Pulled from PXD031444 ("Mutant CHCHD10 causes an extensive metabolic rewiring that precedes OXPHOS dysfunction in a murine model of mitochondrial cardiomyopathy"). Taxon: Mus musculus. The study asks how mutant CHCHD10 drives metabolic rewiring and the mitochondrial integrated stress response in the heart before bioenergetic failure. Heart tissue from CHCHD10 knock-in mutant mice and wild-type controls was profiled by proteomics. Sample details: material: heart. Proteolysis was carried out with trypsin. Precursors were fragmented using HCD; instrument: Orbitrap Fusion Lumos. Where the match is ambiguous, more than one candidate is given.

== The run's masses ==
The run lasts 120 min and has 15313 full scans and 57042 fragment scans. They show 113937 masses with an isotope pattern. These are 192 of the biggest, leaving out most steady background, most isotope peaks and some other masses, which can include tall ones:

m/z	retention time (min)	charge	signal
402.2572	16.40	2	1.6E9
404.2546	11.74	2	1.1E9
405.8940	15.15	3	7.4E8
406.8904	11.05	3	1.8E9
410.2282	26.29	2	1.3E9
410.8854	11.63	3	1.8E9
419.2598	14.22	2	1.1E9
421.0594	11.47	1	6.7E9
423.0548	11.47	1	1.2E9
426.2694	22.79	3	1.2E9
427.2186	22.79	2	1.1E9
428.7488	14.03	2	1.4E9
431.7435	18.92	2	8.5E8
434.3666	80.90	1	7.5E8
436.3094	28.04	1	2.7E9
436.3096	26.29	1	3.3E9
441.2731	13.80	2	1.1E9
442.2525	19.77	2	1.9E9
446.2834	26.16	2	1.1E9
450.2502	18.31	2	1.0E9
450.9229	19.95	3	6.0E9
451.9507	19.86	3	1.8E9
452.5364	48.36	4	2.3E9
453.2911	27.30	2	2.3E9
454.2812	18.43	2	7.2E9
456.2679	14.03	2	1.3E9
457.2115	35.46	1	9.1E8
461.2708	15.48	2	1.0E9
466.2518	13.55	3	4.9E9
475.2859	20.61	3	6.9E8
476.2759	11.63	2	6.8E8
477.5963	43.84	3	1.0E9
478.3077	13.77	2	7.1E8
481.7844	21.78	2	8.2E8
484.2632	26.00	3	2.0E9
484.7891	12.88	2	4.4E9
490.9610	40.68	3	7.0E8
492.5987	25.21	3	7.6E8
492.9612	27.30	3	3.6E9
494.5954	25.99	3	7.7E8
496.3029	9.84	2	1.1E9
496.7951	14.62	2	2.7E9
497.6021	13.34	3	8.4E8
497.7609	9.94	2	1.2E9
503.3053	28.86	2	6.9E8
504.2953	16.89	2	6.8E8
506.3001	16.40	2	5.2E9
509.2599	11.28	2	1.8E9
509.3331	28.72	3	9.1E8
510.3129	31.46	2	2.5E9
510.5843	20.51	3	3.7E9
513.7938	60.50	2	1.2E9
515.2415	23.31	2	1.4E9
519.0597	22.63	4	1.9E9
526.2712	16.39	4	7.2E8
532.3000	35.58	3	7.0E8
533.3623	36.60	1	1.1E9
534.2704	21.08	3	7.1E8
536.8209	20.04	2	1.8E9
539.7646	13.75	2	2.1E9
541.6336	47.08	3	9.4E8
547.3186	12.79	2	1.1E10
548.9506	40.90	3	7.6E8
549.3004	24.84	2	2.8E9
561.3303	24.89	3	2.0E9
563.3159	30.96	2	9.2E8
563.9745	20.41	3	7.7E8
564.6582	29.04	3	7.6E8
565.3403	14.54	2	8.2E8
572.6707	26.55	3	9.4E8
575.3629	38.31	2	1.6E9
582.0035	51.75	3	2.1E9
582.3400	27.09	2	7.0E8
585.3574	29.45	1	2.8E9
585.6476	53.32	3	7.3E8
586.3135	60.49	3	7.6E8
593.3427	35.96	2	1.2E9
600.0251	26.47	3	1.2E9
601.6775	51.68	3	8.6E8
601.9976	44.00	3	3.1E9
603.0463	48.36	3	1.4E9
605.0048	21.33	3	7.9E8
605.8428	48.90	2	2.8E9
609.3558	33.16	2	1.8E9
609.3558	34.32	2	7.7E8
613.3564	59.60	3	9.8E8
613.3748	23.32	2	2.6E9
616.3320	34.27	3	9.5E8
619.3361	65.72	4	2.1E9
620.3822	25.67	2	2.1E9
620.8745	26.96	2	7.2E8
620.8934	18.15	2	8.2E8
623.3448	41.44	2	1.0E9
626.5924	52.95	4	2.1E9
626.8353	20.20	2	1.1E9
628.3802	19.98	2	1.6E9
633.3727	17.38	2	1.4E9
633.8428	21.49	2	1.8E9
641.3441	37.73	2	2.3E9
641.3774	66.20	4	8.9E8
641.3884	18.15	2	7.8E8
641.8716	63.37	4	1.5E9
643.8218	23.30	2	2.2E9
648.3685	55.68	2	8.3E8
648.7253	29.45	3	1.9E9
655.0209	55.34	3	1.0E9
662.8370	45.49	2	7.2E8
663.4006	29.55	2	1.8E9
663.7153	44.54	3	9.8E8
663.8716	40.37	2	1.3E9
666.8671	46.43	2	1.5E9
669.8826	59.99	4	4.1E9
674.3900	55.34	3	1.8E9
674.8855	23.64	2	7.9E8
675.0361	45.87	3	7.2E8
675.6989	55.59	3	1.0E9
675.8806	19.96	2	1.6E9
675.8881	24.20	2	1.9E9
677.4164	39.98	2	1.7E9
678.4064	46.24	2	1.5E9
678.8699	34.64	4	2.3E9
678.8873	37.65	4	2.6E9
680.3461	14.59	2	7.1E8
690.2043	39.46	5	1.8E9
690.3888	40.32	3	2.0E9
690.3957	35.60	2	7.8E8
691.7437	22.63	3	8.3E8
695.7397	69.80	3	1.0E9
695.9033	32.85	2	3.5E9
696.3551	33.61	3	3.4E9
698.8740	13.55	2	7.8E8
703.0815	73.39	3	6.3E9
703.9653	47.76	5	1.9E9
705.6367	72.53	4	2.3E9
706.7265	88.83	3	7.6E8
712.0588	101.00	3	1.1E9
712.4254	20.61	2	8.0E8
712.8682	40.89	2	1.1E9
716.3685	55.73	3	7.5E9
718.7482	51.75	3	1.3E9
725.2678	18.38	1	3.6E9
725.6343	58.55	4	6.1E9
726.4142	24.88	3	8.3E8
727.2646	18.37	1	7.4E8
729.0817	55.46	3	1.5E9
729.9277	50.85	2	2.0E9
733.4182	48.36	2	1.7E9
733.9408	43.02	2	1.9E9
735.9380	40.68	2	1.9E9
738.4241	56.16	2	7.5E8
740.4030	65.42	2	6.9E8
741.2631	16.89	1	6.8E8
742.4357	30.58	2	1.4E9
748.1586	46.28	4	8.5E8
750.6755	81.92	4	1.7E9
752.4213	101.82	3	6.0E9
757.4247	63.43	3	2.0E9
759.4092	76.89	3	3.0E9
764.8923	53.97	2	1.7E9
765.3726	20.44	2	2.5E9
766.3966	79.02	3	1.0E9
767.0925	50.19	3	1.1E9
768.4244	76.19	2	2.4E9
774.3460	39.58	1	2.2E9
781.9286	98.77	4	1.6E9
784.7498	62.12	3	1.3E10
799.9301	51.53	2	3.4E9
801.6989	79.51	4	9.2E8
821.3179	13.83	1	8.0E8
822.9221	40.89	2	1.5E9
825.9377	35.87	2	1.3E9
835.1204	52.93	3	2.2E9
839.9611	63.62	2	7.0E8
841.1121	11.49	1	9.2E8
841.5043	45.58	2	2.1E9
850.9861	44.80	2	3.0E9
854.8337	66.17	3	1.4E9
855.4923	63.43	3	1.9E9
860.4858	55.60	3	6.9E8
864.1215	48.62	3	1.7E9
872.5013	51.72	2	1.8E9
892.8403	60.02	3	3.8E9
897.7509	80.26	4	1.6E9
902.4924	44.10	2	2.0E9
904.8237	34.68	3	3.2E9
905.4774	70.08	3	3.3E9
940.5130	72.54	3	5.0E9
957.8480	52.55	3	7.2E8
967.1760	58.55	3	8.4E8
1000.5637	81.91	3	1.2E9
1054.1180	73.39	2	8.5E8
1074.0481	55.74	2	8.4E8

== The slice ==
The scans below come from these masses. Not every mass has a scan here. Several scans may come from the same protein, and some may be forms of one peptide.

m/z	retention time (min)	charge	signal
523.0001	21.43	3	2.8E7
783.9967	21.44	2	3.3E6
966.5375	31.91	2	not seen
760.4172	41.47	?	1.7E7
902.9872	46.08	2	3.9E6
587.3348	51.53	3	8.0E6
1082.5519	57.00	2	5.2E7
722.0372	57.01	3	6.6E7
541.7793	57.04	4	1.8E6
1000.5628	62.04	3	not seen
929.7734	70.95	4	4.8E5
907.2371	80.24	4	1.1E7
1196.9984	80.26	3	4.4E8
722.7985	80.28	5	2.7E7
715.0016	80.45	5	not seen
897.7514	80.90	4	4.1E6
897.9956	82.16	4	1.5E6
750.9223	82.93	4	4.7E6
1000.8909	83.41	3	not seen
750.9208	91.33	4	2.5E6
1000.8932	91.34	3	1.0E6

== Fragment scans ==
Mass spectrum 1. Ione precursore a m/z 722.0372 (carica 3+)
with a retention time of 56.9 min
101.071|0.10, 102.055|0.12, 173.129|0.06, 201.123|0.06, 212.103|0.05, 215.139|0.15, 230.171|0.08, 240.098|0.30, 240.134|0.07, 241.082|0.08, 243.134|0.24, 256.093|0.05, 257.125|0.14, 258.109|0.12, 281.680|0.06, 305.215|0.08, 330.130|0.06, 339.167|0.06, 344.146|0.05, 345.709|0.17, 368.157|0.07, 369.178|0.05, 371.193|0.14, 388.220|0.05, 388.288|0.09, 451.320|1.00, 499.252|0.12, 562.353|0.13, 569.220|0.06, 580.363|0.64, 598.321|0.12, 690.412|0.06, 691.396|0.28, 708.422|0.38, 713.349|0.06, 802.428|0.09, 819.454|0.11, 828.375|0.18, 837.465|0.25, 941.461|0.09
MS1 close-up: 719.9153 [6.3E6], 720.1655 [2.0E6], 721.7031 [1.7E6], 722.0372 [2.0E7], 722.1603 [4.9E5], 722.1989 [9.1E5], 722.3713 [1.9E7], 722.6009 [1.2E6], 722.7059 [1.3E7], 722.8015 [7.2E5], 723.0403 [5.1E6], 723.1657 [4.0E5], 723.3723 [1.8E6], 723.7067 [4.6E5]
Putative peptide: LEQQVDDLEGSLEQEK[TMTpro] (confident, 99%)
Interpreted peaks:
101.071|0.10 <immonium Q>, 102.055|0.12 <immonium E>, 173.129|0.06 <int SL-CO>, 201.123|0.06 <int SL>, 212.103|0.05 <unknown>, 215.139|0.15 <a2+>, 230.171|0.08 <unknown>, 240.098|0.30 <int EQ-H2O>, 240.134|0.07 <unknown>, 241.082|0.08 <unknown>, 243.134|0.24 <b2+>, 256.093|0.05 <unknown>, 257.125|0.14 <int QQ>, 258.109|0.12 <int EQ>, 281.680|0.06 <y2-H2O++>, 305.215|0.08 <tag ion>, 330.130|0.06 <int VDD>, 339.167|0.06 <unknown>, 344.146|0.05 <int DDL>, 345.709|0.17 <y3-H2O++>, 368.157|0.07 <unknown>, 369.178|0.05 <unknown>, 371.193|0.14 <b3+>, 388.220|0.05 <unknown>, 388.288|0.09 <unknown>, 451.320|1.00 <y1+>, 499.252|0.12 <b4+>, 562.353|0.13 <y2-H2O+>, 569.220|0.06 <unknown>, 580.363|0.64 <y2+>, 598.321|0.12 <b5+>, 690.412|0.06 <y3-H2O+>, 691.396|0.28 <y3-NH3+>, 708.422|0.38 <y3+>, 713.349|0.06 <b6+>, 802.428|0.09 <unknown>, 819.454|0.11 <y4-H2O+>, 828.375|0.18 <b7+>, 837.465|0.25 <y4+>, 941.461|0.09 <b8+>

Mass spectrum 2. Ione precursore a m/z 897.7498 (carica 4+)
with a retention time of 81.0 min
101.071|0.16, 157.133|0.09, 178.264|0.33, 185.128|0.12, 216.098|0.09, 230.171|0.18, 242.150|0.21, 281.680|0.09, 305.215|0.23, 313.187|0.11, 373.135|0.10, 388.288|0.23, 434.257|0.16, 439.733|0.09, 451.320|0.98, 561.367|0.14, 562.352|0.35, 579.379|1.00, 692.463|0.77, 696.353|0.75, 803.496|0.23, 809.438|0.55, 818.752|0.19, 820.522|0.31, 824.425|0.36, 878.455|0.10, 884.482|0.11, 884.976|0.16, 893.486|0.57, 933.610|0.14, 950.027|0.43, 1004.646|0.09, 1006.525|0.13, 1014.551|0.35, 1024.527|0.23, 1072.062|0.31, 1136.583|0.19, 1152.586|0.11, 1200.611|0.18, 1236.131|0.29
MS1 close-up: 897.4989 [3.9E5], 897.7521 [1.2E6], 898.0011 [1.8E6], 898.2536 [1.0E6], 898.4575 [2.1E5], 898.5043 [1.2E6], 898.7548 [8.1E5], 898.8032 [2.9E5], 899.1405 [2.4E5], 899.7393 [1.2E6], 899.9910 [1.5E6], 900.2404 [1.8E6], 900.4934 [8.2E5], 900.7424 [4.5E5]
Putative peptide: [TMTpro]-EFDISQQNSK[TMTpro]IEDEQALALQLQK[TMTpro] (confident, 99%)
Interpreted peaks:
101.071|0.16 <immonium Q>, 157.133|0.09 <int AL-CO>, 178.264|0.33 <unknown>, 185.128|0.12 <int AL>, 216.098|0.09 <int SQ>, 230.171|0.18 <unknown>, 242.150|0.21 <int LQ>, 281.680|0.09 <y2-NH3++>, 305.215|0.23 <tag ion>, 313.187|0.11 <int QAL>, 373.135|0.10 <int DEQ>, 388.288|0.23 <unknown>, 434.257|0.16 <b1+>, 439.733|0.09 <unknown>, 451.320|0.98 <y1+>, 561.367|0.14 <y2-H2O+>, 562.352|0.35 <y2-NH3+>, 579.379|1.00 <y2+>, 692.463|0.77 <y3+>, 696.353|0.75 <b3+>, 803.496|0.23 <y4-NH3+>, 809.438|0.55 <b4+>, 818.752|0.19 <unknown>, 820.522|0.31 <y4+>, 824.425|0.36 <unknown>, 878.455|0.10 <b5-H2O+>, 884.482|0.11 <b10-H2O++>, 884.976|0.16 <b10-NH3++>, 893.486|0.57 <b10++>, 933.610|0.14 <y5+>, 950.027|0.43 <b11++>, 1004.646|0.09 <y6+>, 1006.525|0.13 <b6-H2O+>, 1014.551|0.35 <b12++>, 1024.527|0.23 <b6+>, 1072.062|0.31 <b13++>, 1136.583|0.19 <b14++>, 1152.586|0.11 <b7+>, 1200.611|0.18 <b15++>, 1236.131|0.29 <b16++>

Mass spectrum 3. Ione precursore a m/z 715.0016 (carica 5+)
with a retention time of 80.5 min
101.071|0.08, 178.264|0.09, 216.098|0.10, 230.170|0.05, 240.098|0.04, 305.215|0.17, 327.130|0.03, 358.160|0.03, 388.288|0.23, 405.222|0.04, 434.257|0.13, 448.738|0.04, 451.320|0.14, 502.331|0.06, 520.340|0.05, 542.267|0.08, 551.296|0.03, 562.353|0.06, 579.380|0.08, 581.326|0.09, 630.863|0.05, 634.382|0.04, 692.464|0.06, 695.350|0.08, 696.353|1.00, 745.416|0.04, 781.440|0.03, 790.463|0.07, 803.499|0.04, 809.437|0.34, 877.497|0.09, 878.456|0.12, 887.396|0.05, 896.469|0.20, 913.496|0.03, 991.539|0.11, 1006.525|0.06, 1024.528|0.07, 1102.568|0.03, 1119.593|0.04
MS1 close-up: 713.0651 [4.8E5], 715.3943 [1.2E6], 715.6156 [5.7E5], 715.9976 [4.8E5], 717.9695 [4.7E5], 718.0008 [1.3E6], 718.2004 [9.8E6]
Putative peptide: no reliable match

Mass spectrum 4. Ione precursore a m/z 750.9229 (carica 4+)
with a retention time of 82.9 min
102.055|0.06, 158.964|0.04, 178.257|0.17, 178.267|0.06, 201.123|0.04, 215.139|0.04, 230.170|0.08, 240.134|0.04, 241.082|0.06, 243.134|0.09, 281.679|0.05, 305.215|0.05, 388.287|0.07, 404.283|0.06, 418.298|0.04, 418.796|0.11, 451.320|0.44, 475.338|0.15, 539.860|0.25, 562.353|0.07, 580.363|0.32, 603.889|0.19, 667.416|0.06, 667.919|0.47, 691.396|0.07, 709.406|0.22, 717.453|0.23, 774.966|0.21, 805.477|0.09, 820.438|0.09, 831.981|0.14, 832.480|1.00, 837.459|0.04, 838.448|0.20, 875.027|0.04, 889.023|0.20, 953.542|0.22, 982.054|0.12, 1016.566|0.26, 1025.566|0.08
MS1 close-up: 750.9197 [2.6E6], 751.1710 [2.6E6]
Putative peptide: [TMTpro]-VK[TMTpro]LEQQVDDLEGSLEQ[Deamidated]EK[TMTpro] (confident, 98%)
Interpreted peaks:
102.055|0.06 <immonium E>, 158.964|0.04 <unknown>, 178.257|0.17 <unknown>, 178.267|0.06 <unknown>, 201.123|0.04 <int SL>, 215.139|0.04 <int LE-CO>, 230.170|0.08 <unknown>, 240.134|0.04 <unknown>, 241.082|0.06 <unknown>, 243.134|0.09 <int LE>, 281.679|0.05 <y2-H2O++>, 305.215|0.05 <tag ion>, 388.287|0.07 <unknown>, 404.283|0.06 <b1+>, 418.298|0.04 <unknown>, 418.796|0.11 <b2++>, 451.320|0.44 <y1+>, 475.338|0.15 <b3++>, 539.860|0.25 <b4++>, 562.353|0.07 <y2-H2O+>, 580.363|0.32 <y2+>, 603.889|0.19 <b5++>, 667.416|0.06 <unknown>, 667.919|0.47 <b6++>, 691.396|0.07 <y3-H2O+>, 709.406|0.22 <y3+>, 717.453|0.23 <b7++>, 774.966|0.21 <b8++>, 805.477|0.09 <unknown>, 820.438|0.09 <y4-H2O+>, 831.981|0.14 <unknown>, 832.480|1.00 <b9++>, 837.459|0.04 <unknown>, 838.448|0.20 <y4+>, 875.027|0.04 <unknown>, 889.023|0.20 <b10++>, 953.542|0.22 <b11++>, 982.054|0.12 <b12++>, 1016.566|0.26 <b13-H2O++>, 1025.566|0.08 <b13++>

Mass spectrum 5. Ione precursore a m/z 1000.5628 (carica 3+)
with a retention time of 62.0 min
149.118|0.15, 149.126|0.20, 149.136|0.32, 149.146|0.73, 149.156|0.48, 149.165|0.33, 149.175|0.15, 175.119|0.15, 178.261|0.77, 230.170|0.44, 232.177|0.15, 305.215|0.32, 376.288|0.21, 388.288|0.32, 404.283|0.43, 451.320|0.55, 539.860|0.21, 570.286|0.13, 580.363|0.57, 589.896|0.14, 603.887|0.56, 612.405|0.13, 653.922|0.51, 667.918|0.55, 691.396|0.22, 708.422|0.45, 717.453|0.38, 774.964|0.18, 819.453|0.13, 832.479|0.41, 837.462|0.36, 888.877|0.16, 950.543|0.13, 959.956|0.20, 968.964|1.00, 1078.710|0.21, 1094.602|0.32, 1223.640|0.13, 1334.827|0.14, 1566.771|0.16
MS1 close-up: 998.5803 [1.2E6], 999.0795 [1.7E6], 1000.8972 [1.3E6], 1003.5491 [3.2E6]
Compared with scan 4, the neutral mass is about 1.00 Da lighter. Recurring here: scan 4's b4++, b5++, b6++, b7++, b8++, b9++, y1+ and y2+. Moved by the same mass: scan 4's y3+ to 708.42, y4+ to 837.46.
Putative peptide: [TMTpro]-VK[TMTpro]LEQQVDDLEGSLEQEK[TMTpro] (confident, 99%)
Interpreted peaks:
149.118|0.15 <unknown>, 149.126|0.20 <unknown>, 149.136|0.32 <unknown>, 149.146|0.73 <unknown>, 149.156|0.48 <unknown>, 149.165|0.33 <unknown>, 149.175|0.15 <unknown>, 175.119|0.15 <unknown>, 178.261|0.77 <unknown>, 230.170|0.44 <unknown>, 232.177|0.15 <unknown>, 305.215|0.32 <tag ion>, 376.288|0.21 <a1+>, 388.288|0.32 <unknown>, 404.283|0.43 <b1+>, 451.320|0.55 <y1+>, 539.860|0.21 <b4++>, 570.286|0.13 <unknown>, 580.363|0.57 <y2+>, 589.896|0.14 <unknown>, 603.887|0.56 <b5++>, 612.405|0.13 <unknown>, 653.922|0.51 <unknown>, 667.918|0.55 <b6++>, 691.396|0.22 <y3-NH3+>, 708.422|0.45 <y3+>, 717.453|0.38 <b7++>, 774.964|0.18 <b8++>, 819.453|0.13 <y4-H2O+>, 832.479|0.41 <b9++>, 837.462|0.36 <y4+>, 888.877|0.16 <unknown>, 950.543|0.13 <y5+>, 959.956|0.20 <unknown>, 968.964|1.00 <unknown>, 1078.710|0.21 <b4+>, 1094.602|0.32 <y7+>, 1223.640|0.13 <y8+>, 1334.827|0.14 <b6+>, 1566.771|0.16 <y11+>

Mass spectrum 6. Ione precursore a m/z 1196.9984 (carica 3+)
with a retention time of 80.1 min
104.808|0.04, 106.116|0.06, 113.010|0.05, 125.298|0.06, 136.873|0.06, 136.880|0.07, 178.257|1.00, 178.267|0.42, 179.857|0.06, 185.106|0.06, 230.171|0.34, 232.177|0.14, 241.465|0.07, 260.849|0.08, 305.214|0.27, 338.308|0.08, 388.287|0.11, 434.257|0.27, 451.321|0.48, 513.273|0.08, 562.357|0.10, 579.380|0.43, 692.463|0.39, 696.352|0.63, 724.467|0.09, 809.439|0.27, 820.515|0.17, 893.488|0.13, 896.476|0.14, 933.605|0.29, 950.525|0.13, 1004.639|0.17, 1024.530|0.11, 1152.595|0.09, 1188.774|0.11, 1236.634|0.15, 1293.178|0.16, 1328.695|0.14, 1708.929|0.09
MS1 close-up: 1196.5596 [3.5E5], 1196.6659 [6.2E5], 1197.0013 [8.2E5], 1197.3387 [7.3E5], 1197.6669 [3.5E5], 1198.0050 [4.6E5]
Putative peptide: [TMTpro]-EFDISQQNSK[TMTpro]IEDEQALALQLQK[TMTpro] picked at isotope +1 (possible, 40%); or [TMTpro]-EFDISQQNSK[TMTpro]IEDEQ[Deamidated]ALALQLQK[TMTpro] (unlikely, 25%); or [TMTpro]-EFDISQQN[Deamidated]SK[TMTpro]IEDEQALALQLQK[TMTpro] (unlikely, 20%)
Interpreted peaks (best match):
104.808|0.04 <unknown>, 106.116|0.06 <unknown>, 113.010|0.05 <unknown>, 125.298|0.06 <unknown>, 136.873|0.06 <unknown>, 136.880|0.07 <unknown>, 178.257|1.00 <unknown>, 178.267|0.42 <unknown>, 179.857|0.06 <unknown>, 185.106|0.06 <unknown>, 230.171|0.34 <unknown>, 232.177|0.14 <unknown>, 241.465|0.07 <unknown>, 260.849|0.08 <unknown>, 305.214|0.27 <tag ion>, 338.308|0.08 <unknown>, 388.287|0.11 <unknown>, 434.257|0.27 <b1+>, 451.321|0.48 <y1+>, 513.273|0.08 <unknown>, 562.357|0.10 <y2-NH3+>, 579.380|0.43 <y2+>, 692.463|0.39 <y3+>, 696.352|0.63 <b3+>, 724.467|0.09 <unknown>, 809.439|0.27 <b4+>, 820.515|0.17 <y4+>, 893.488|0.13 <b10++>, 896.476|0.14 <b5+>, 933.605|0.29 <y5+>, 950.525|0.13 <unknown>, 1004.639|0.17 <y6+>, 1024.530|0.11 <b6+>, 1152.595|0.09 <b7+>, 1188.774|0.11 <y8+>, 1236.634|0.15 <unknown>, 1293.178|0.16 <unknown>, 1328.695|0.14 <unknown>, 1708.929|0.09 <unknown>

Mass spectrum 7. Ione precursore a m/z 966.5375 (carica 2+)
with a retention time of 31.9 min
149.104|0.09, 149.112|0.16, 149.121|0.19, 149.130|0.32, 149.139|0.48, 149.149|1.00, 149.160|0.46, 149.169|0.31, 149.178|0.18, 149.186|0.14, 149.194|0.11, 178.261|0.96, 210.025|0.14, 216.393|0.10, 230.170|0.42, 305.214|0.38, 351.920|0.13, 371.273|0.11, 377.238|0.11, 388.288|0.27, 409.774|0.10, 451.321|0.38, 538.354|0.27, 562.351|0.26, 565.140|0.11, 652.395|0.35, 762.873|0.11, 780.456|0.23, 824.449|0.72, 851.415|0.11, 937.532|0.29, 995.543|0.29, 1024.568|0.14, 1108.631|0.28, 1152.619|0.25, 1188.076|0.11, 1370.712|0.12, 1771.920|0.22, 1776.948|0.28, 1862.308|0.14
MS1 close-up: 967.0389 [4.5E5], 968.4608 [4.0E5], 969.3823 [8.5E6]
Putative peptide: K[TMTpro]EFDISQQNSK[TMTpro] (likely, 75%); or [TMTpro]-KEFDISQQNSK[TMTpro] (unlikely, 20%)
Interpreted peaks (best match):
149.104|0.09 <unknown>, 149.112|0.16 <unknown>, 149.121|0.19 <unknown>, 149.130|0.32 <unknown>, 149.139|0.48 <unknown>, 149.149|1.00 <unknown>, 149.160|0.46 <unknown>, 149.169|0.31 <unknown>, 149.178|0.18 <unknown>, 149.186|0.14 <unknown>, 149.194|0.11 <unknown>, 178.261|0.96 <unknown>, 210.025|0.14 <unknown>, 216.393|0.10 <unknown>, 230.170|0.42 <unknown>, 305.214|0.38 <tag ion>, 351.920|0.13 <unknown>, 371.273|0.11 <unknown>, 377.238|0.11 <unknown>, 388.288|0.27 <unknown>, 409.774|0.10 <unknown>, 451.321|0.38 <y1+>, 538.354|0.27 <y2+>, 562.351|0.26 <b2+>, 565.140|0.11 <unknown>, 652.395|0.35 <y3+>, 762.873|0.11 <unknown>, 780.456|0.23 <y4+>, 824.449|0.72 <b4+>, 851.415|0.11 <unknown>, 937.532|0.29 <b5+>, 995.543|0.29 <y6+>, 1024.568|0.14 <b6+>, 1108.631|0.28 <y7+>, 1152.619|0.25 <b7+>, 1188.076|0.11 <unknown>, 1370.712|0.12 <y9+>, 1771.920|0.22 <unknown>, 1776.948|0.28 <unknown>, 1862.308|0.14 <unknown>

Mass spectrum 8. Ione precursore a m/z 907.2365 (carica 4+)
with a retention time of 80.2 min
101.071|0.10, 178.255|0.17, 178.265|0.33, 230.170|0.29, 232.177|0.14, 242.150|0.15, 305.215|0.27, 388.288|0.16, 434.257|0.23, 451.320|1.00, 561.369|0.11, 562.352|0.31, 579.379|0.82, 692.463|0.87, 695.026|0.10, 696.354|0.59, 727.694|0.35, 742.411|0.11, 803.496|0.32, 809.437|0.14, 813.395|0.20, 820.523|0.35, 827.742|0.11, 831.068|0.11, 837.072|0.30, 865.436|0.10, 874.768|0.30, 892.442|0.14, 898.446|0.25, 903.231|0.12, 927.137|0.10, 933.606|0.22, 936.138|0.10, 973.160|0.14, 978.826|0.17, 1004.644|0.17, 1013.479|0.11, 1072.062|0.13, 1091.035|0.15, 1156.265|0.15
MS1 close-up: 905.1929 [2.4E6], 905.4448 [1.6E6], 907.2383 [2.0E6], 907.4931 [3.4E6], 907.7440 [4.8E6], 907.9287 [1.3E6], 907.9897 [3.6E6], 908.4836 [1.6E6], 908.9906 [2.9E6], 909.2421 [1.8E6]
Putative peptide: [TMTpro]-EFDISQQNSK[TMTpro]IEDEQALALQLQK[TMTpro] with a calcium ion in place of two protons (+37.947 Da); the site is not settled (possible, 40%)
Interpreted peaks:
101.071|0.10 <immonium Q>, 178.255|0.17 <unknown>, 178.265|0.33 <unknown>, 230.170|0.29 <unknown>, 232.177|0.14 <unknown>, 242.150|0.15 <int LQ>, 305.215|0.27 <tag ion>, 388.288|0.16 <unknown>, 434.257|0.23 <b1+>, 451.320|1.00 <y1+>, 561.369|0.11 <y2-H2O+>, 562.352|0.31 <y2-NH3+>, 579.379|0.82 <y2+>, 692.463|0.87 <y3+>, 695.026|0.10 <unknown>, 696.354|0.59 <b3+>, 727.694|0.35 <unknown>, 742.411|0.11 <y10++>, 803.496|0.32 <y4-NH3+>, 809.437|0.14 <b4+>, 813.395|0.20 <unknown>, 820.523|0.35 <y4+>, 827.742|0.11 <unknown>, 831.068|0.11 <unknown>, 837.072|0.30 <unknown>, 865.436|0.10 <unknown>, 874.768|0.30 <unknown>, 892.442|0.14 <unknown>, 898.446|0.25 <unknown>, 903.231|0.12 <unknown>, 927.137|0.10 <unknown>, 933.606|0.22 <y5+>, 936.138|0.10 <unknown>, 973.160|0.14 <unknown>, 978.826|0.17 <unknown>, 1004.644|0.17 <y6+>, 1013.479|0.11 <unknown>, 1072.062|0.13 <b13++>, 1091.035|0.15 <unknown>, 1156.265|0.15 <unknown>

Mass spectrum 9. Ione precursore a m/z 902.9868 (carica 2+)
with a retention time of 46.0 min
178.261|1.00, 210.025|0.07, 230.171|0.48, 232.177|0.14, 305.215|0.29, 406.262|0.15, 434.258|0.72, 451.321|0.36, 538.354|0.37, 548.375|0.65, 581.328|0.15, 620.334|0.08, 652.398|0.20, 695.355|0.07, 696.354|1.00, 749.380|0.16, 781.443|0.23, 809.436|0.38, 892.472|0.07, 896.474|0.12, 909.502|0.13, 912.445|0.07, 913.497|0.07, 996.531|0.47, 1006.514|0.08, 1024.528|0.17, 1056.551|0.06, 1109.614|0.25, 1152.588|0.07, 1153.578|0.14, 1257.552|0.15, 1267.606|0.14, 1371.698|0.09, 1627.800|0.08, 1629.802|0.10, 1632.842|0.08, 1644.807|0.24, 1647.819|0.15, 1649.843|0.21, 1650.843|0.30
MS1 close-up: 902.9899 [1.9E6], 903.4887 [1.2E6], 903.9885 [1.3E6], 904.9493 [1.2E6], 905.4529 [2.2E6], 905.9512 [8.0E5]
Compared with scan 2, this peptide measures about 1783.01 Da lighter. Recurring here: scan 2's b1+, b3+, b4+, b6+ and y1+.
Putative peptide: [TMTpro]-EFDISQQ[Deamidated]NSK[TMTpro] (likely, 80%); or [TMTpro]-EFDISQQN[Deamidated]SK[TMTpro] (unlikely, 15%)
Interpreted peaks (best match):
178.261|1.00 <unknown>, 210.025|0.07 <unknown>, 230.171|0.48 <unknown>, 232.177|0.14 <unknown>, 305.215|0.29 <tag ion>, 406.262|0.15 <a1+>, 434.258|0.72 <b1+>, 451.321|0.36 <y1+>, 538.354|0.37 <y2+>, 548.375|0.65 <unknown>, 581.328|0.15 <b2+>, 620.334|0.08 <unknown>, 652.398|0.20 <y3+>, 695.355|0.07 <unknown>, 696.354|1.00 <b3+>, 749.380|0.16 <unknown>, 781.443|0.23 <y4+>, 809.436|0.38 <b4+>, 892.472|0.07 <y5-NH3+>, 896.474|0.12 <b5+>, 909.502|0.13 <y5+>, 912.445|0.07 <unknown>, 913.497|0.07 <unknown>, 996.531|0.47 <y6+>, 1006.514|0.08 <b6-H2O+>, 1024.528|0.17 <b6+>, 1056.551|0.06 <unknown>, 1109.614|0.25 <y7+>, 1152.588|0.07 <unknown>, 1153.578|0.14 <b7+>, 1257.552|0.15 <unknown>, 1267.606|0.14 <b8+>, 1371.698|0.09 <y9+>, 1627.800|0.08 <unknown>, 1629.802|0.10 <unknown>, 1632.842|0.08 <unknown>, 1644.807|0.24 <unknown>, 1647.819|0.15 <unknown>, 1649.843|0.21 <unknown>, 1650.843|0.30 <unknown>

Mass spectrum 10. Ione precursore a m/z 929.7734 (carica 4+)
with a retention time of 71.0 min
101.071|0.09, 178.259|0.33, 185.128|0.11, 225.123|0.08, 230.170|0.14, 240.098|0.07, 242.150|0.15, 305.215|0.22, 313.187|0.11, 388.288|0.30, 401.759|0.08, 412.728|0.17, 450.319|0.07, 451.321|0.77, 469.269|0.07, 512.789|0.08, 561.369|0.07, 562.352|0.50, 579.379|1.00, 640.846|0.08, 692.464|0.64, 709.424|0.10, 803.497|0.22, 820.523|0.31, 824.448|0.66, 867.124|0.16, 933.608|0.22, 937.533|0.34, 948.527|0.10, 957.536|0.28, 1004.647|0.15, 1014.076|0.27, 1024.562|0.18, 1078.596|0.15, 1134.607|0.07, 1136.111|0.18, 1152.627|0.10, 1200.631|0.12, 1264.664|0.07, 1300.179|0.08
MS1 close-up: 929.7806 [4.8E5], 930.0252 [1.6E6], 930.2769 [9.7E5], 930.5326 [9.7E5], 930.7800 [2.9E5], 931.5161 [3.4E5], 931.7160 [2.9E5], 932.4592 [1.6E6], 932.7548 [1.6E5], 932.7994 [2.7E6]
Against scan 2, this peptide measures about 128.09 Da heavier. Recurring here: scan 2's y1+, y2+, y3+, y4+, y5+ and y6+. Shifted by that mass, divided by the ion's charge: that scan's b1+ to 562.35 (b2+ here), b3+ to 824.45 (b4+ here), b4+ to 937.53 (b5+ here), b6+ to 1152.63 (b7+ here), b10++ to 957.54 (b11++ here).
Putative peptide: K[TMTpro]EFDISQQNSK[TMTpro]IEDEQALALQLQK[TMTpro] (probable, 95%)
Interpreted peaks:
101.071|0.09 <immonium Q>, 178.259|0.33 <unknown>, 185.128|0.11 <int AL>, 225.123|0.08 <unknown>, 230.170|0.14 <unknown>, 240.098|0.07 <unknown>, 242.150|0.15 <int LQ>, 305.215|0.22 <tag ion>, 313.187|0.11 <int QAL>, 388.288|0.30 <unknown>, 401.759|0.08 <unknown>, 412.728|0.17 <b4++>, 450.319|0.07 <unknown>, 451.321|0.77 <y1+>, 469.269|0.07 <b5++>, 512.789|0.08 <b6++>, 561.369|0.07 <y2-H2O+>, 562.352|0.50 <b2+>, 579.379|1.00 <y2+>, 640.846|0.08 <b8++>, 692.464|0.64 <y3+>, 709.424|0.10 <b3+>, 803.497|0.22 <y4-NH3+>, 820.523|0.31 <y4+>, 824.448|0.66 <b4+>, 867.124|0.16 <b17+++>, 933.608|0.22 <y5+>, 937.533|0.34 <b5+>, 948.527|0.10 <b11-H2O++>, 957.536|0.28 <b11++>, 1004.647|0.15 <y6+>, 1014.076|0.27 <b12++>, 1024.562|0.18 <b6+>, 1078.596|0.15 <b13++>, 1134.607|0.07 <b7-H2O+>, 1136.111|0.18 <b14++>, 1152.627|0.10 <b7+>, 1200.631|0.12 <b15++>, 1264.664|0.07 <b16++>, 1300.179|0.08 <b17++>

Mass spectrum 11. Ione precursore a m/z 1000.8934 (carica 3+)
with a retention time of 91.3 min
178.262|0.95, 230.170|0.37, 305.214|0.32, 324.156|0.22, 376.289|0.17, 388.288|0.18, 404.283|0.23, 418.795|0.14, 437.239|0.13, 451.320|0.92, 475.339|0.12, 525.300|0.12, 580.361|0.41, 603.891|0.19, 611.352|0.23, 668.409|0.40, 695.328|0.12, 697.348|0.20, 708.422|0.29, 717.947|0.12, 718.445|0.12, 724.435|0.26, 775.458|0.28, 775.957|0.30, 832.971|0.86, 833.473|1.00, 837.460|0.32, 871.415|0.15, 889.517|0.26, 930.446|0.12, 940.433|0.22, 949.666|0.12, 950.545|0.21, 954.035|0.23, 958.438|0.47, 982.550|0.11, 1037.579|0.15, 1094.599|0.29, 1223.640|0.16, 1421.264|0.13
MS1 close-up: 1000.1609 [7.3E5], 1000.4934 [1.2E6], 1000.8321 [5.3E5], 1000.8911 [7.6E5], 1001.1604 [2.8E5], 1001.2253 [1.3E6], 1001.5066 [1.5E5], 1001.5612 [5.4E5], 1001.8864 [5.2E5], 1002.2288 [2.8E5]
The same neutral mass as scan 4, in a different charge state, but 8 min later. A modification may sit on another residue here, which would move the fragments between the two sites. Recurring here: that scan's b1+, b2++, b3++, b5++, y1+ and y2+.
Putative peptide: [TMTpro]-VK[TMTpro]LEQQ[Deamidated]VDDLEGSLEQEK[TMTpro] (probable, 95%)
Interpreted peaks:
178.262|0.95 <unknown>, 230.170|0.37 <unknown>, 305.214|0.32 <tag ion>, 324.156|0.22 <unknown>, 376.289|0.17 <a1+>, 388.288|0.18 <unknown>, 404.283|0.23 <b1+>, 418.795|0.14 <b2++>, 437.239|0.13 <unknown>, 451.320|0.92 <y1+>, 475.339|0.12 <b3++>, 525.300|0.12 <unknown>, 580.361|0.41 <y2+>, 603.891|0.19 <b5++>, 611.352|0.23 <unknown>, 668.409|0.40 <b6++>, 695.328|0.12 <unknown>, 697.348|0.20 <unknown>, 708.422|0.29 <y3+>, 717.947|0.12 <b7++>, 718.445|0.12 <b7++ M+1>, 724.435|0.26 <unknown>, 775.458|0.28 <b8++>, 775.957|0.30 <b8++ M+1>, 832.971|0.86 <b9++>, 833.473|1.00 <b9++ M+1>, 837.460|0.32 <y4+>, 871.415|0.15 <unknown>, 889.517|0.26 <b10++>, 930.446|0.12 <unknown>, 940.433|0.22 <unknown>, 949.666|0.12 <b3+>, 950.545|0.21 <y5+>, 954.035|0.23 <b11++>, 958.438|0.47 <unknown>, 982.550|0.11 <b12++>, 1037.579|0.15 <y6+>, 1094.599|0.29 <y7+>, 1223.640|0.16 <y8+>, 1421.264|0.13 <unknown>

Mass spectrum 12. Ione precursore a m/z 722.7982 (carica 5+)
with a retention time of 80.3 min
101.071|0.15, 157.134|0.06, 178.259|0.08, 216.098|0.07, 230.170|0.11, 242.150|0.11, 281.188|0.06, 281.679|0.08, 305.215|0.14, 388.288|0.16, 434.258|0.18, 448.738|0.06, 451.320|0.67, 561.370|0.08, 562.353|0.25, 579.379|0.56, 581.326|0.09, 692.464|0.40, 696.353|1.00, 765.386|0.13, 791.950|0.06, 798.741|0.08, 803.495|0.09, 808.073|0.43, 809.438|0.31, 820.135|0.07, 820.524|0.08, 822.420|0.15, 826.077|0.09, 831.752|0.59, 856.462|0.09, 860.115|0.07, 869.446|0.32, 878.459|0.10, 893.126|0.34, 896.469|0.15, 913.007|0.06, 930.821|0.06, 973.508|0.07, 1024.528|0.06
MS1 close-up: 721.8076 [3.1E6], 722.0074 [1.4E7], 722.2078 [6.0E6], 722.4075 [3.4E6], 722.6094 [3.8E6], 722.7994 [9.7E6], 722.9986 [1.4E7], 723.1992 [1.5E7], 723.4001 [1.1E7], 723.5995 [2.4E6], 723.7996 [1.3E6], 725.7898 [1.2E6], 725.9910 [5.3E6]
Relative to scan 2, this peptide measures about 21.98 Da heavier. Recurring here: that scan's b1+, b3+, b4+, b6+, y1+, y2+, y3+ and y4+.
Putative peptide: [TMTpro]-EFDISQQNSK[TMTpro]IEDEQALALQLQK[TMTpro], carrying a sodium ion in place of a proton (+21.982 Da) at an undetermined site (probable, 90%)
Interpreted peaks:
101.071|0.15 <immonium Q>, 157.134|0.06 <unknown>, 178.259|0.08 <unknown>, 216.098|0.07 <int SQ>, 230.170|0.11 <unknown>, 242.150|0.11 <int LQ>, 281.188|0.06 <unknown>, 281.679|0.08 <y2-NH3++>, 305.215|0.14 <tag ion>, 388.288|0.16 <unknown>, 434.258|0.18 <b1+>, 448.738|0.06 <unknown>, 451.320|0.67 <y1+>, 561.370|0.08 <y2-H2O+>, 562.353|0.25 <y2-NH3+>, 579.379|0.56 <y2+>, 581.326|0.09 <b2+>, 692.464|0.40 <y3+>, 696.353|1.00 <b3+>, 765.386|0.13 <unknown>, 791.950|0.06 <unknown>, 798.741|0.08 <unknown>, 803.495|0.09 <y4-NH3+>, 808.073|0.43 <unknown>, 809.438|0.31 <b4+>, 820.135|0.07 <y16+++>, 820.524|0.08 <y4+>, 822.420|0.15 <unknown>, 826.077|0.09 <unknown>, 831.752|0.59 <unknown>, 856.462|0.09 <y12++>, 860.115|0.07 <unknown>, 869.446|0.32 <unknown>, 878.459|0.10 <b5-H2O+>, 893.126|0.34 <unknown>, 896.469|0.15 <b5+>, 913.007|0.06 <y13++>, 930.821|0.06 <unknown>, 973.508|0.07 <unknown>, 1024.528|0.06 <b6+>

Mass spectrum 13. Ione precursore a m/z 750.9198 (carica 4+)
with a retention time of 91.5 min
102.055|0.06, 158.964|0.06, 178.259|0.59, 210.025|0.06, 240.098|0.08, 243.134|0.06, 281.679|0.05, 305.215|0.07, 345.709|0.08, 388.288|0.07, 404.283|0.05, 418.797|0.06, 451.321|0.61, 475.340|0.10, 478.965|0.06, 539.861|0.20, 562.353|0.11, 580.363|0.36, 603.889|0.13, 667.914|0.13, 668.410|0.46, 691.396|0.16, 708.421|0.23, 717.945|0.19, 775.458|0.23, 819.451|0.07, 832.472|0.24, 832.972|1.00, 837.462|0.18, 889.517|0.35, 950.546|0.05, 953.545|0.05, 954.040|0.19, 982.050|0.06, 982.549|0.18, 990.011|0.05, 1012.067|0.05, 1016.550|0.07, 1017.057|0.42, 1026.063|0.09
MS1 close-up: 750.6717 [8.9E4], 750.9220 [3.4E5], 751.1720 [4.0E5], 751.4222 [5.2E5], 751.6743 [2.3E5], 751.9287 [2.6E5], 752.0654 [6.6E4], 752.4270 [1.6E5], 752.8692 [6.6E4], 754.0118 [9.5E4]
Same neutral mass as scan 11, at another charge and at about the same time. Recurring here: scan 11's b10++, b11++, b12++, y1+, y2+, y3+, y4+ and y5+.
Putative peptide: [TMTpro]-VK[TMTpro]LEQQ[Deamidated]VDDLEGSLEQEK[TMTpro] (probable, 95%)
Interpreted peaks:
102.055|0.06 <immonium E>, 158.964|0.06 <unknown>, 178.259|0.59 <unknown>, 210.025|0.06 <unknown>, 240.098|0.08 <unknown>, 243.134|0.06 <int LE>, 281.679|0.05 <y2-H2O++>, 305.215|0.07 <tag ion>, 345.709|0.08 <y3-H2O++>, 388.288|0.07 <unknown>, 404.283|0.05 <b1+>, 418.797|0.06 <b2++>, 451.321|0.61 <y1+>, 475.340|0.10 <b3++>, 478.965|0.06 <unknown>, 539.861|0.20 <b4++>, 562.353|0.11 <y2-H2O+>, 580.363|0.36 <y2+>, 603.889|0.13 <b5++>, 667.914|0.13 <unknown>, 668.410|0.46 <b6++>, 691.396|0.16 <y3-NH3+>, 708.421|0.23 <y3+>, 717.945|0.19 <b7++>, 775.458|0.23 <b8++>, 819.451|0.07 <y4-H2O+>, 832.472|0.24 <unknown>, 832.972|1.00 <b9++>, 837.462|0.18 <y4+>, 889.517|0.35 <b10++>, 950.546|0.05 <y5+>, 953.545|0.05 <unknown>, 954.040|0.19 <b11++>, 982.050|0.06 <unknown>, 982.549|0.18 <b12++>, 990.011|0.05 <unknown>, 1012.067|0.05 <unknown>, 1016.550|0.07 <unknown>, 1017.057|0.42 <b13-H2O++>, 1026.063|0.09 <b13++>

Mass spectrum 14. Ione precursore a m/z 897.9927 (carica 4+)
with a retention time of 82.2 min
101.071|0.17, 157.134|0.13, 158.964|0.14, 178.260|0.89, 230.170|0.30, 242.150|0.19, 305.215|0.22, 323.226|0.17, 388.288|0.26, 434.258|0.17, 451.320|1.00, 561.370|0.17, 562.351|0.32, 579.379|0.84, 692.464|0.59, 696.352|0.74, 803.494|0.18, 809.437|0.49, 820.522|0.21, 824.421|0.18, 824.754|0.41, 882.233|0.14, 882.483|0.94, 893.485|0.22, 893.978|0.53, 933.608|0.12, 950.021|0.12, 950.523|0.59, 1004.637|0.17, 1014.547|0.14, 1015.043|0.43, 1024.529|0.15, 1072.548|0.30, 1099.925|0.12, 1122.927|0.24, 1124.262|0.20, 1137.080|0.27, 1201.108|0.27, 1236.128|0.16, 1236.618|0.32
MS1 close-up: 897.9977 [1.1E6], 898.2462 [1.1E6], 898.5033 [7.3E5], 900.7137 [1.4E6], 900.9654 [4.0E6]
Compared with scan 2, the neutral mass is about 0.97 Da heavier. The peaks in common include that scan's b4+, b6+, y1+, y2+, y3+, y4+, y5+ and y6+. Moved by the same mass, divided by the ion's charge: scan 2's b10++ to 893.98, b11++ to 950.52, b12++ to 1015.04, b13++ to 1072.55, b14++ to 1137.08.
Putative peptide: [TMTpro]-EFDISQQN[Deamidated]SK[TMTpro]IEDEQALALQLQK[TMTpro] (likely, 70%); or [TMTpro]-EFDISQQ[Deamidated]NSK[TMTpro]IEDEQALALQLQK[TMTpro] (unlikely, 25%)
Interpreted peaks (best match):
101.071|0.17 <immonium Q>, 157.134|0.13 <unknown>, 158.964|0.14 <unknown>, 178.260|0.89 <unknown>, 230.170|0.30 <unknown>, 242.150|0.19 <int LQ>, 305.215|0.22 <tag ion>, 323.226|0.17 <unknown>, 388.288|0.26 <unknown>, 434.258|0.17 <b1+>, 451.320|1.00 <y1+>, 561.370|0.17 <y2-H2O+>, 562.351|0.32 <y2-NH3+>, 579.379|0.84 <y2+>, 692.464|0.59 <y3+>, 696.352|0.74 <b3+>, 803.494|0.18 <y4-NH3+>, 809.437|0.49 <b4+>, 820.522|0.21 <y4+>, 824.421|0.18 <unknown>, 824.754|0.41 <unknown>, 882.233|0.14 <unknown>, 882.483|0.94 <unknown>, 893.485|0.22 <p-H2O++++>, 893.978|0.53 <b10++>, 933.608|0.12 <y5+>, 950.021|0.12 <unknown>, 950.523|0.59 <b11++>, 1004.637|0.17 <y6+>, 1014.547|0.14 <unknown>, 1015.043|0.43 <b12++>, 1024.529|0.15 <b6+>, 1072.548|0.30 <b13++>, 1099.925|0.12 <unknown>, 1122.927|0.24 <unknown>, 1124.262|0.20 <unknown>, 1137.080|0.27 <b14++>, 1201.108|0.27 <b15++>, 1236.128|0.16 <unknown>, 1236.618|0.32 <b16++>

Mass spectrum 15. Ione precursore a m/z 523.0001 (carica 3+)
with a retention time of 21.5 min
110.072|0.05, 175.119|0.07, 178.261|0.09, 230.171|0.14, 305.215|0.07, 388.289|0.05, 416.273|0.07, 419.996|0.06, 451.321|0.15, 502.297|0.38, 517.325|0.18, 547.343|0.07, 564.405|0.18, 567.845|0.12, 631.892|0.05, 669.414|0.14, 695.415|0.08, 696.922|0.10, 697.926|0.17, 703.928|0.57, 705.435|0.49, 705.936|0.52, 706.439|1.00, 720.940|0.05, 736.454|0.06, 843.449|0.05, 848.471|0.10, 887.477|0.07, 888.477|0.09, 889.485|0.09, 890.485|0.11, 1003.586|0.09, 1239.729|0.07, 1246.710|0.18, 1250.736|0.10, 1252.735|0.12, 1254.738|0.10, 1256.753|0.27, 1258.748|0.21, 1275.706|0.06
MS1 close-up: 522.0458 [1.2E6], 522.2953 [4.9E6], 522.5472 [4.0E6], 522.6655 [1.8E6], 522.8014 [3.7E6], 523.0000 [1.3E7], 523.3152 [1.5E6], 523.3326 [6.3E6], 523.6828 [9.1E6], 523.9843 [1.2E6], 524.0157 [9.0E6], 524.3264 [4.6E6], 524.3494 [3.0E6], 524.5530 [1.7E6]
Putative peptide: RK[TMTpro]LEGDLK[TMTpro] (confident, 98%)
Interpreted peaks:
110.072|0.05 <unknown>, 175.119|0.07 <unknown>, 178.261|0.09 <unknown>, 230.171|0.14 <unknown>, 305.215|0.07 <tag ion>, 388.289|0.05 <unknown>, 416.273|0.07 <b4++>, 419.996|0.06 <unknown>, 451.321|0.15 <y1+>, 502.297|0.38 <b6++>, 517.325|0.18 <p-NH3+++>, 547.343|0.07 <unknown>, 564.405|0.18 <y2+>, 567.845|0.12 <unknown>, 631.892|0.05 <unknown>, 669.414|0.14 <unknown>, 695.415|0.08 <unknown>, 696.922|0.10 <unknown>, 697.926|0.17 <unknown>, 703.928|0.57 <unknown>, 705.435|0.49 <unknown>, 705.936|0.52 <unknown>, 706.439|1.00 <unknown>, 720.940|0.05 <unknown>, 736.454|0.06 <y4+>, 843.449|0.05 <unknown>, 848.471|0.10 <y5-NH3+>, 887.477|0.07 <unknown>, 888.477|0.09 <unknown>, 889.485|0.09 <unknown>, 890.485|0.11 <unknown>, 1003.586|0.09 <b6+>, 1239.729|0.07 <unknown>, 1246.710|0.18 <unknown>, 1250.736|0.10 <unknown>, 1252.735|0.12 <unknown>, 1254.738|0.10 <unknown>, 1256.753|0.27 <unknown>, 1258.748|0.21 <unknown>, 1275.706|0.06 <unknown>

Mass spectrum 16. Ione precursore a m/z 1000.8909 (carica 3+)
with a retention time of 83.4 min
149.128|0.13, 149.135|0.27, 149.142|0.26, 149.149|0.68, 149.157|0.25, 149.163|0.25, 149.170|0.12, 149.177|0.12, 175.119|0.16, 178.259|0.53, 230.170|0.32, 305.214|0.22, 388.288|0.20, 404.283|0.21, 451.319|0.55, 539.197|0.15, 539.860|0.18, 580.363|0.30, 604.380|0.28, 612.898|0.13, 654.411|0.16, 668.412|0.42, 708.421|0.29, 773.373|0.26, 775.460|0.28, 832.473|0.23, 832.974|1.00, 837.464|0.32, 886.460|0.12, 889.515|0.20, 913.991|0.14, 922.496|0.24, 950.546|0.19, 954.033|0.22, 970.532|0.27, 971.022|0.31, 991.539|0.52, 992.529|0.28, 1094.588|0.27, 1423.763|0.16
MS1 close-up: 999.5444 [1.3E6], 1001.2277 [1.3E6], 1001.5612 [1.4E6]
The same neutral mass as scan 13, in a different charge state, but 8 min earlier. A modification may sit on another residue here, which would move the fragments between the two sites. The peaks in common include that scan's b9++, b10++, b11++, y1+, y2+, y3+, y4+ and y5+.
Putative peptide: [TMTpro]-VK[TMTpro]LEQ[Deamidated]QVDDLEGSLEQEK[TMTpro] (probable, 90%); or [TMTpro]-VK[TMTpro]LEQQ[Deamidated]VDDLEGSLEQEK[TMTpro] (unlikely, 10%)
Interpreted peaks (best match):
149.128|0.13 <unknown>, 149.135|0.27 <unknown>, 149.142|0.26 <unknown>, 149.149|0.68 <unknown>, 149.157|0.25 <unknown>, 149.163|0.25 <unknown>, 149.170|0.12 <unknown>, 149.177|0.12 <unknown>, 175.119|0.16 <unknown>, 178.259|0.53 <unknown>, 230.170|0.32 <unknown>, 305.214|0.22 <tag ion>, 388.288|0.20 <unknown>, 404.283|0.21 <b1+>, 451.319|0.55 <y1+>, 539.197|0.15 <unknown>, 539.860|0.18 <b4++>, 580.363|0.30 <y2+>, 604.380|0.28 <b5++>, 612.898|0.13 <unknown>, 654.411|0.16 <unknown>, 668.412|0.42 <b6++>, 708.421|0.29 <y3+>, 773.373|0.26 <unknown>, 775.460|0.28 <b8++>, 832.473|0.23 <unknown>, 832.974|1.00 <b9++>, 837.464|0.32 <y4+>, 886.460|0.12 <unknown>, 889.515|0.20 <b10++>, 913.991|0.14 <unknown>, 922.496|0.24 <unknown>, 950.546|0.19 <y5+>, 954.033|0.22 <b11++>, 970.532|0.27 <unknown>, 971.022|0.31 <unknown>, 991.539|0.52 <unknown>, 992.529|0.28 <unknown>, 1094.588|0.27 <unknown>, 1423.763|0.16 <unknown>

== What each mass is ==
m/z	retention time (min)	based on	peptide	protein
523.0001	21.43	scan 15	RK[TMTpro]LEGDLK[TMTpro]	Myh6 (or a close relative)
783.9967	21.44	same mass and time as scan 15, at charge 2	RK[TMTpro]LEGDLK[TMTpro]	Myh6 (or a close relative)
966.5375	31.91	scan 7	K[TMTpro]EFDISQQNSK[TMTpro] (site uncertain)	Myh6
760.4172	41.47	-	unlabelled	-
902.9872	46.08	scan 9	[TMTpro]-EFDISQQ[Deamidated]NSK[TMTpro] (site uncertain)	Myh6
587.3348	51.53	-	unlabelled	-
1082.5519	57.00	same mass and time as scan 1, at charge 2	LEQQVDDLEGSLEQEK[TMTpro]	Myh6 (or a close relative)
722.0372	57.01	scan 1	LEQQVDDLEGSLEQEK[TMTpro]	Myh6 (or a close relative)
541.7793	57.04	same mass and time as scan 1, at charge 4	LEQQVDDLEGSLEQEK[TMTpro]	Myh6 (or a close relative)
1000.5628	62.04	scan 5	[TMTpro]-VK[TMTpro]LEQQVDDLEGSLEQEK[TMTpro]	Myh6 (or a close relative)
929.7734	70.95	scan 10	K[TMTpro]EFDISQQNSK[TMTpro]IEDEQALALQLQK[TMTpro]	Myh6
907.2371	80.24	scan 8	[TMTpro]-EFDISQQNSK[TMTpro]IEDEQALALQLQK[TMTpro] and a calcium ion in place of two protons (+37.947 Da), position not fixed by the fragments (only a guess)	Myh6, if the peptide is right
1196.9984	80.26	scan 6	[TMTpro]-EFDISQQNSK[TMTpro]IEDEQALALQLQK[TMTpro] picked at isotope +1 (modification uncertain)	Myh6
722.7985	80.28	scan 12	[TMTpro]-EFDISQQNSK[TMTpro]IEDEQALALQLQK[TMTpro] + a sodium ion in place of a proton (+21.982 Da) (site open)	Myh6
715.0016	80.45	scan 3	unlabelled	-
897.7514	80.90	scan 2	[TMTpro]-EFDISQQNSK[TMTpro]IEDEQALALQLQK[TMTpro]	Myh6
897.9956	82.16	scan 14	[TMTpro]-EFDISQQN[Deamidated]SK[TMTpro]IEDEQALALQLQK[TMTpro] (site uncertain)	Myh6
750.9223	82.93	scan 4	[TMTpro]-VK[TMTpro]LEQQVDDLEGSLEQ[Deamidated]EK[TMTpro]	Myh6 (or a close relative)
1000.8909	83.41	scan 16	[TMTpro]-VK[TMTpro]LEQ[Deamidated]QVDDLEGSLEQEK[TMTpro] (site uncertain)	Myh6 (or a close relative)
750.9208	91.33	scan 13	[TMTpro]-VK[TMTpro]LEQQ[Deamidated]VDDLEGSLEQEK[TMTpro]	Myh6 (or a close relative)
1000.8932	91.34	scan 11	[TMTpro]-VK[TMTpro]LEQQ[Deamidated]VDDLEGSLEQEK[TMTpro]	Myh6 (or a close relative)

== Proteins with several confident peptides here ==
- Scans 1, 2, 4, 5, 6, 7, 9, 10, 11, 12, 13, 14, 15 and 16: 7 peptides of Myosin-6 (Myh6, Q02566). These scans cover residues 1027-1044, 1055-1062 and 1085-1108 of its 1938 residues. 3 of the peptides could also come from a close relative. Scan 8 may belong here too.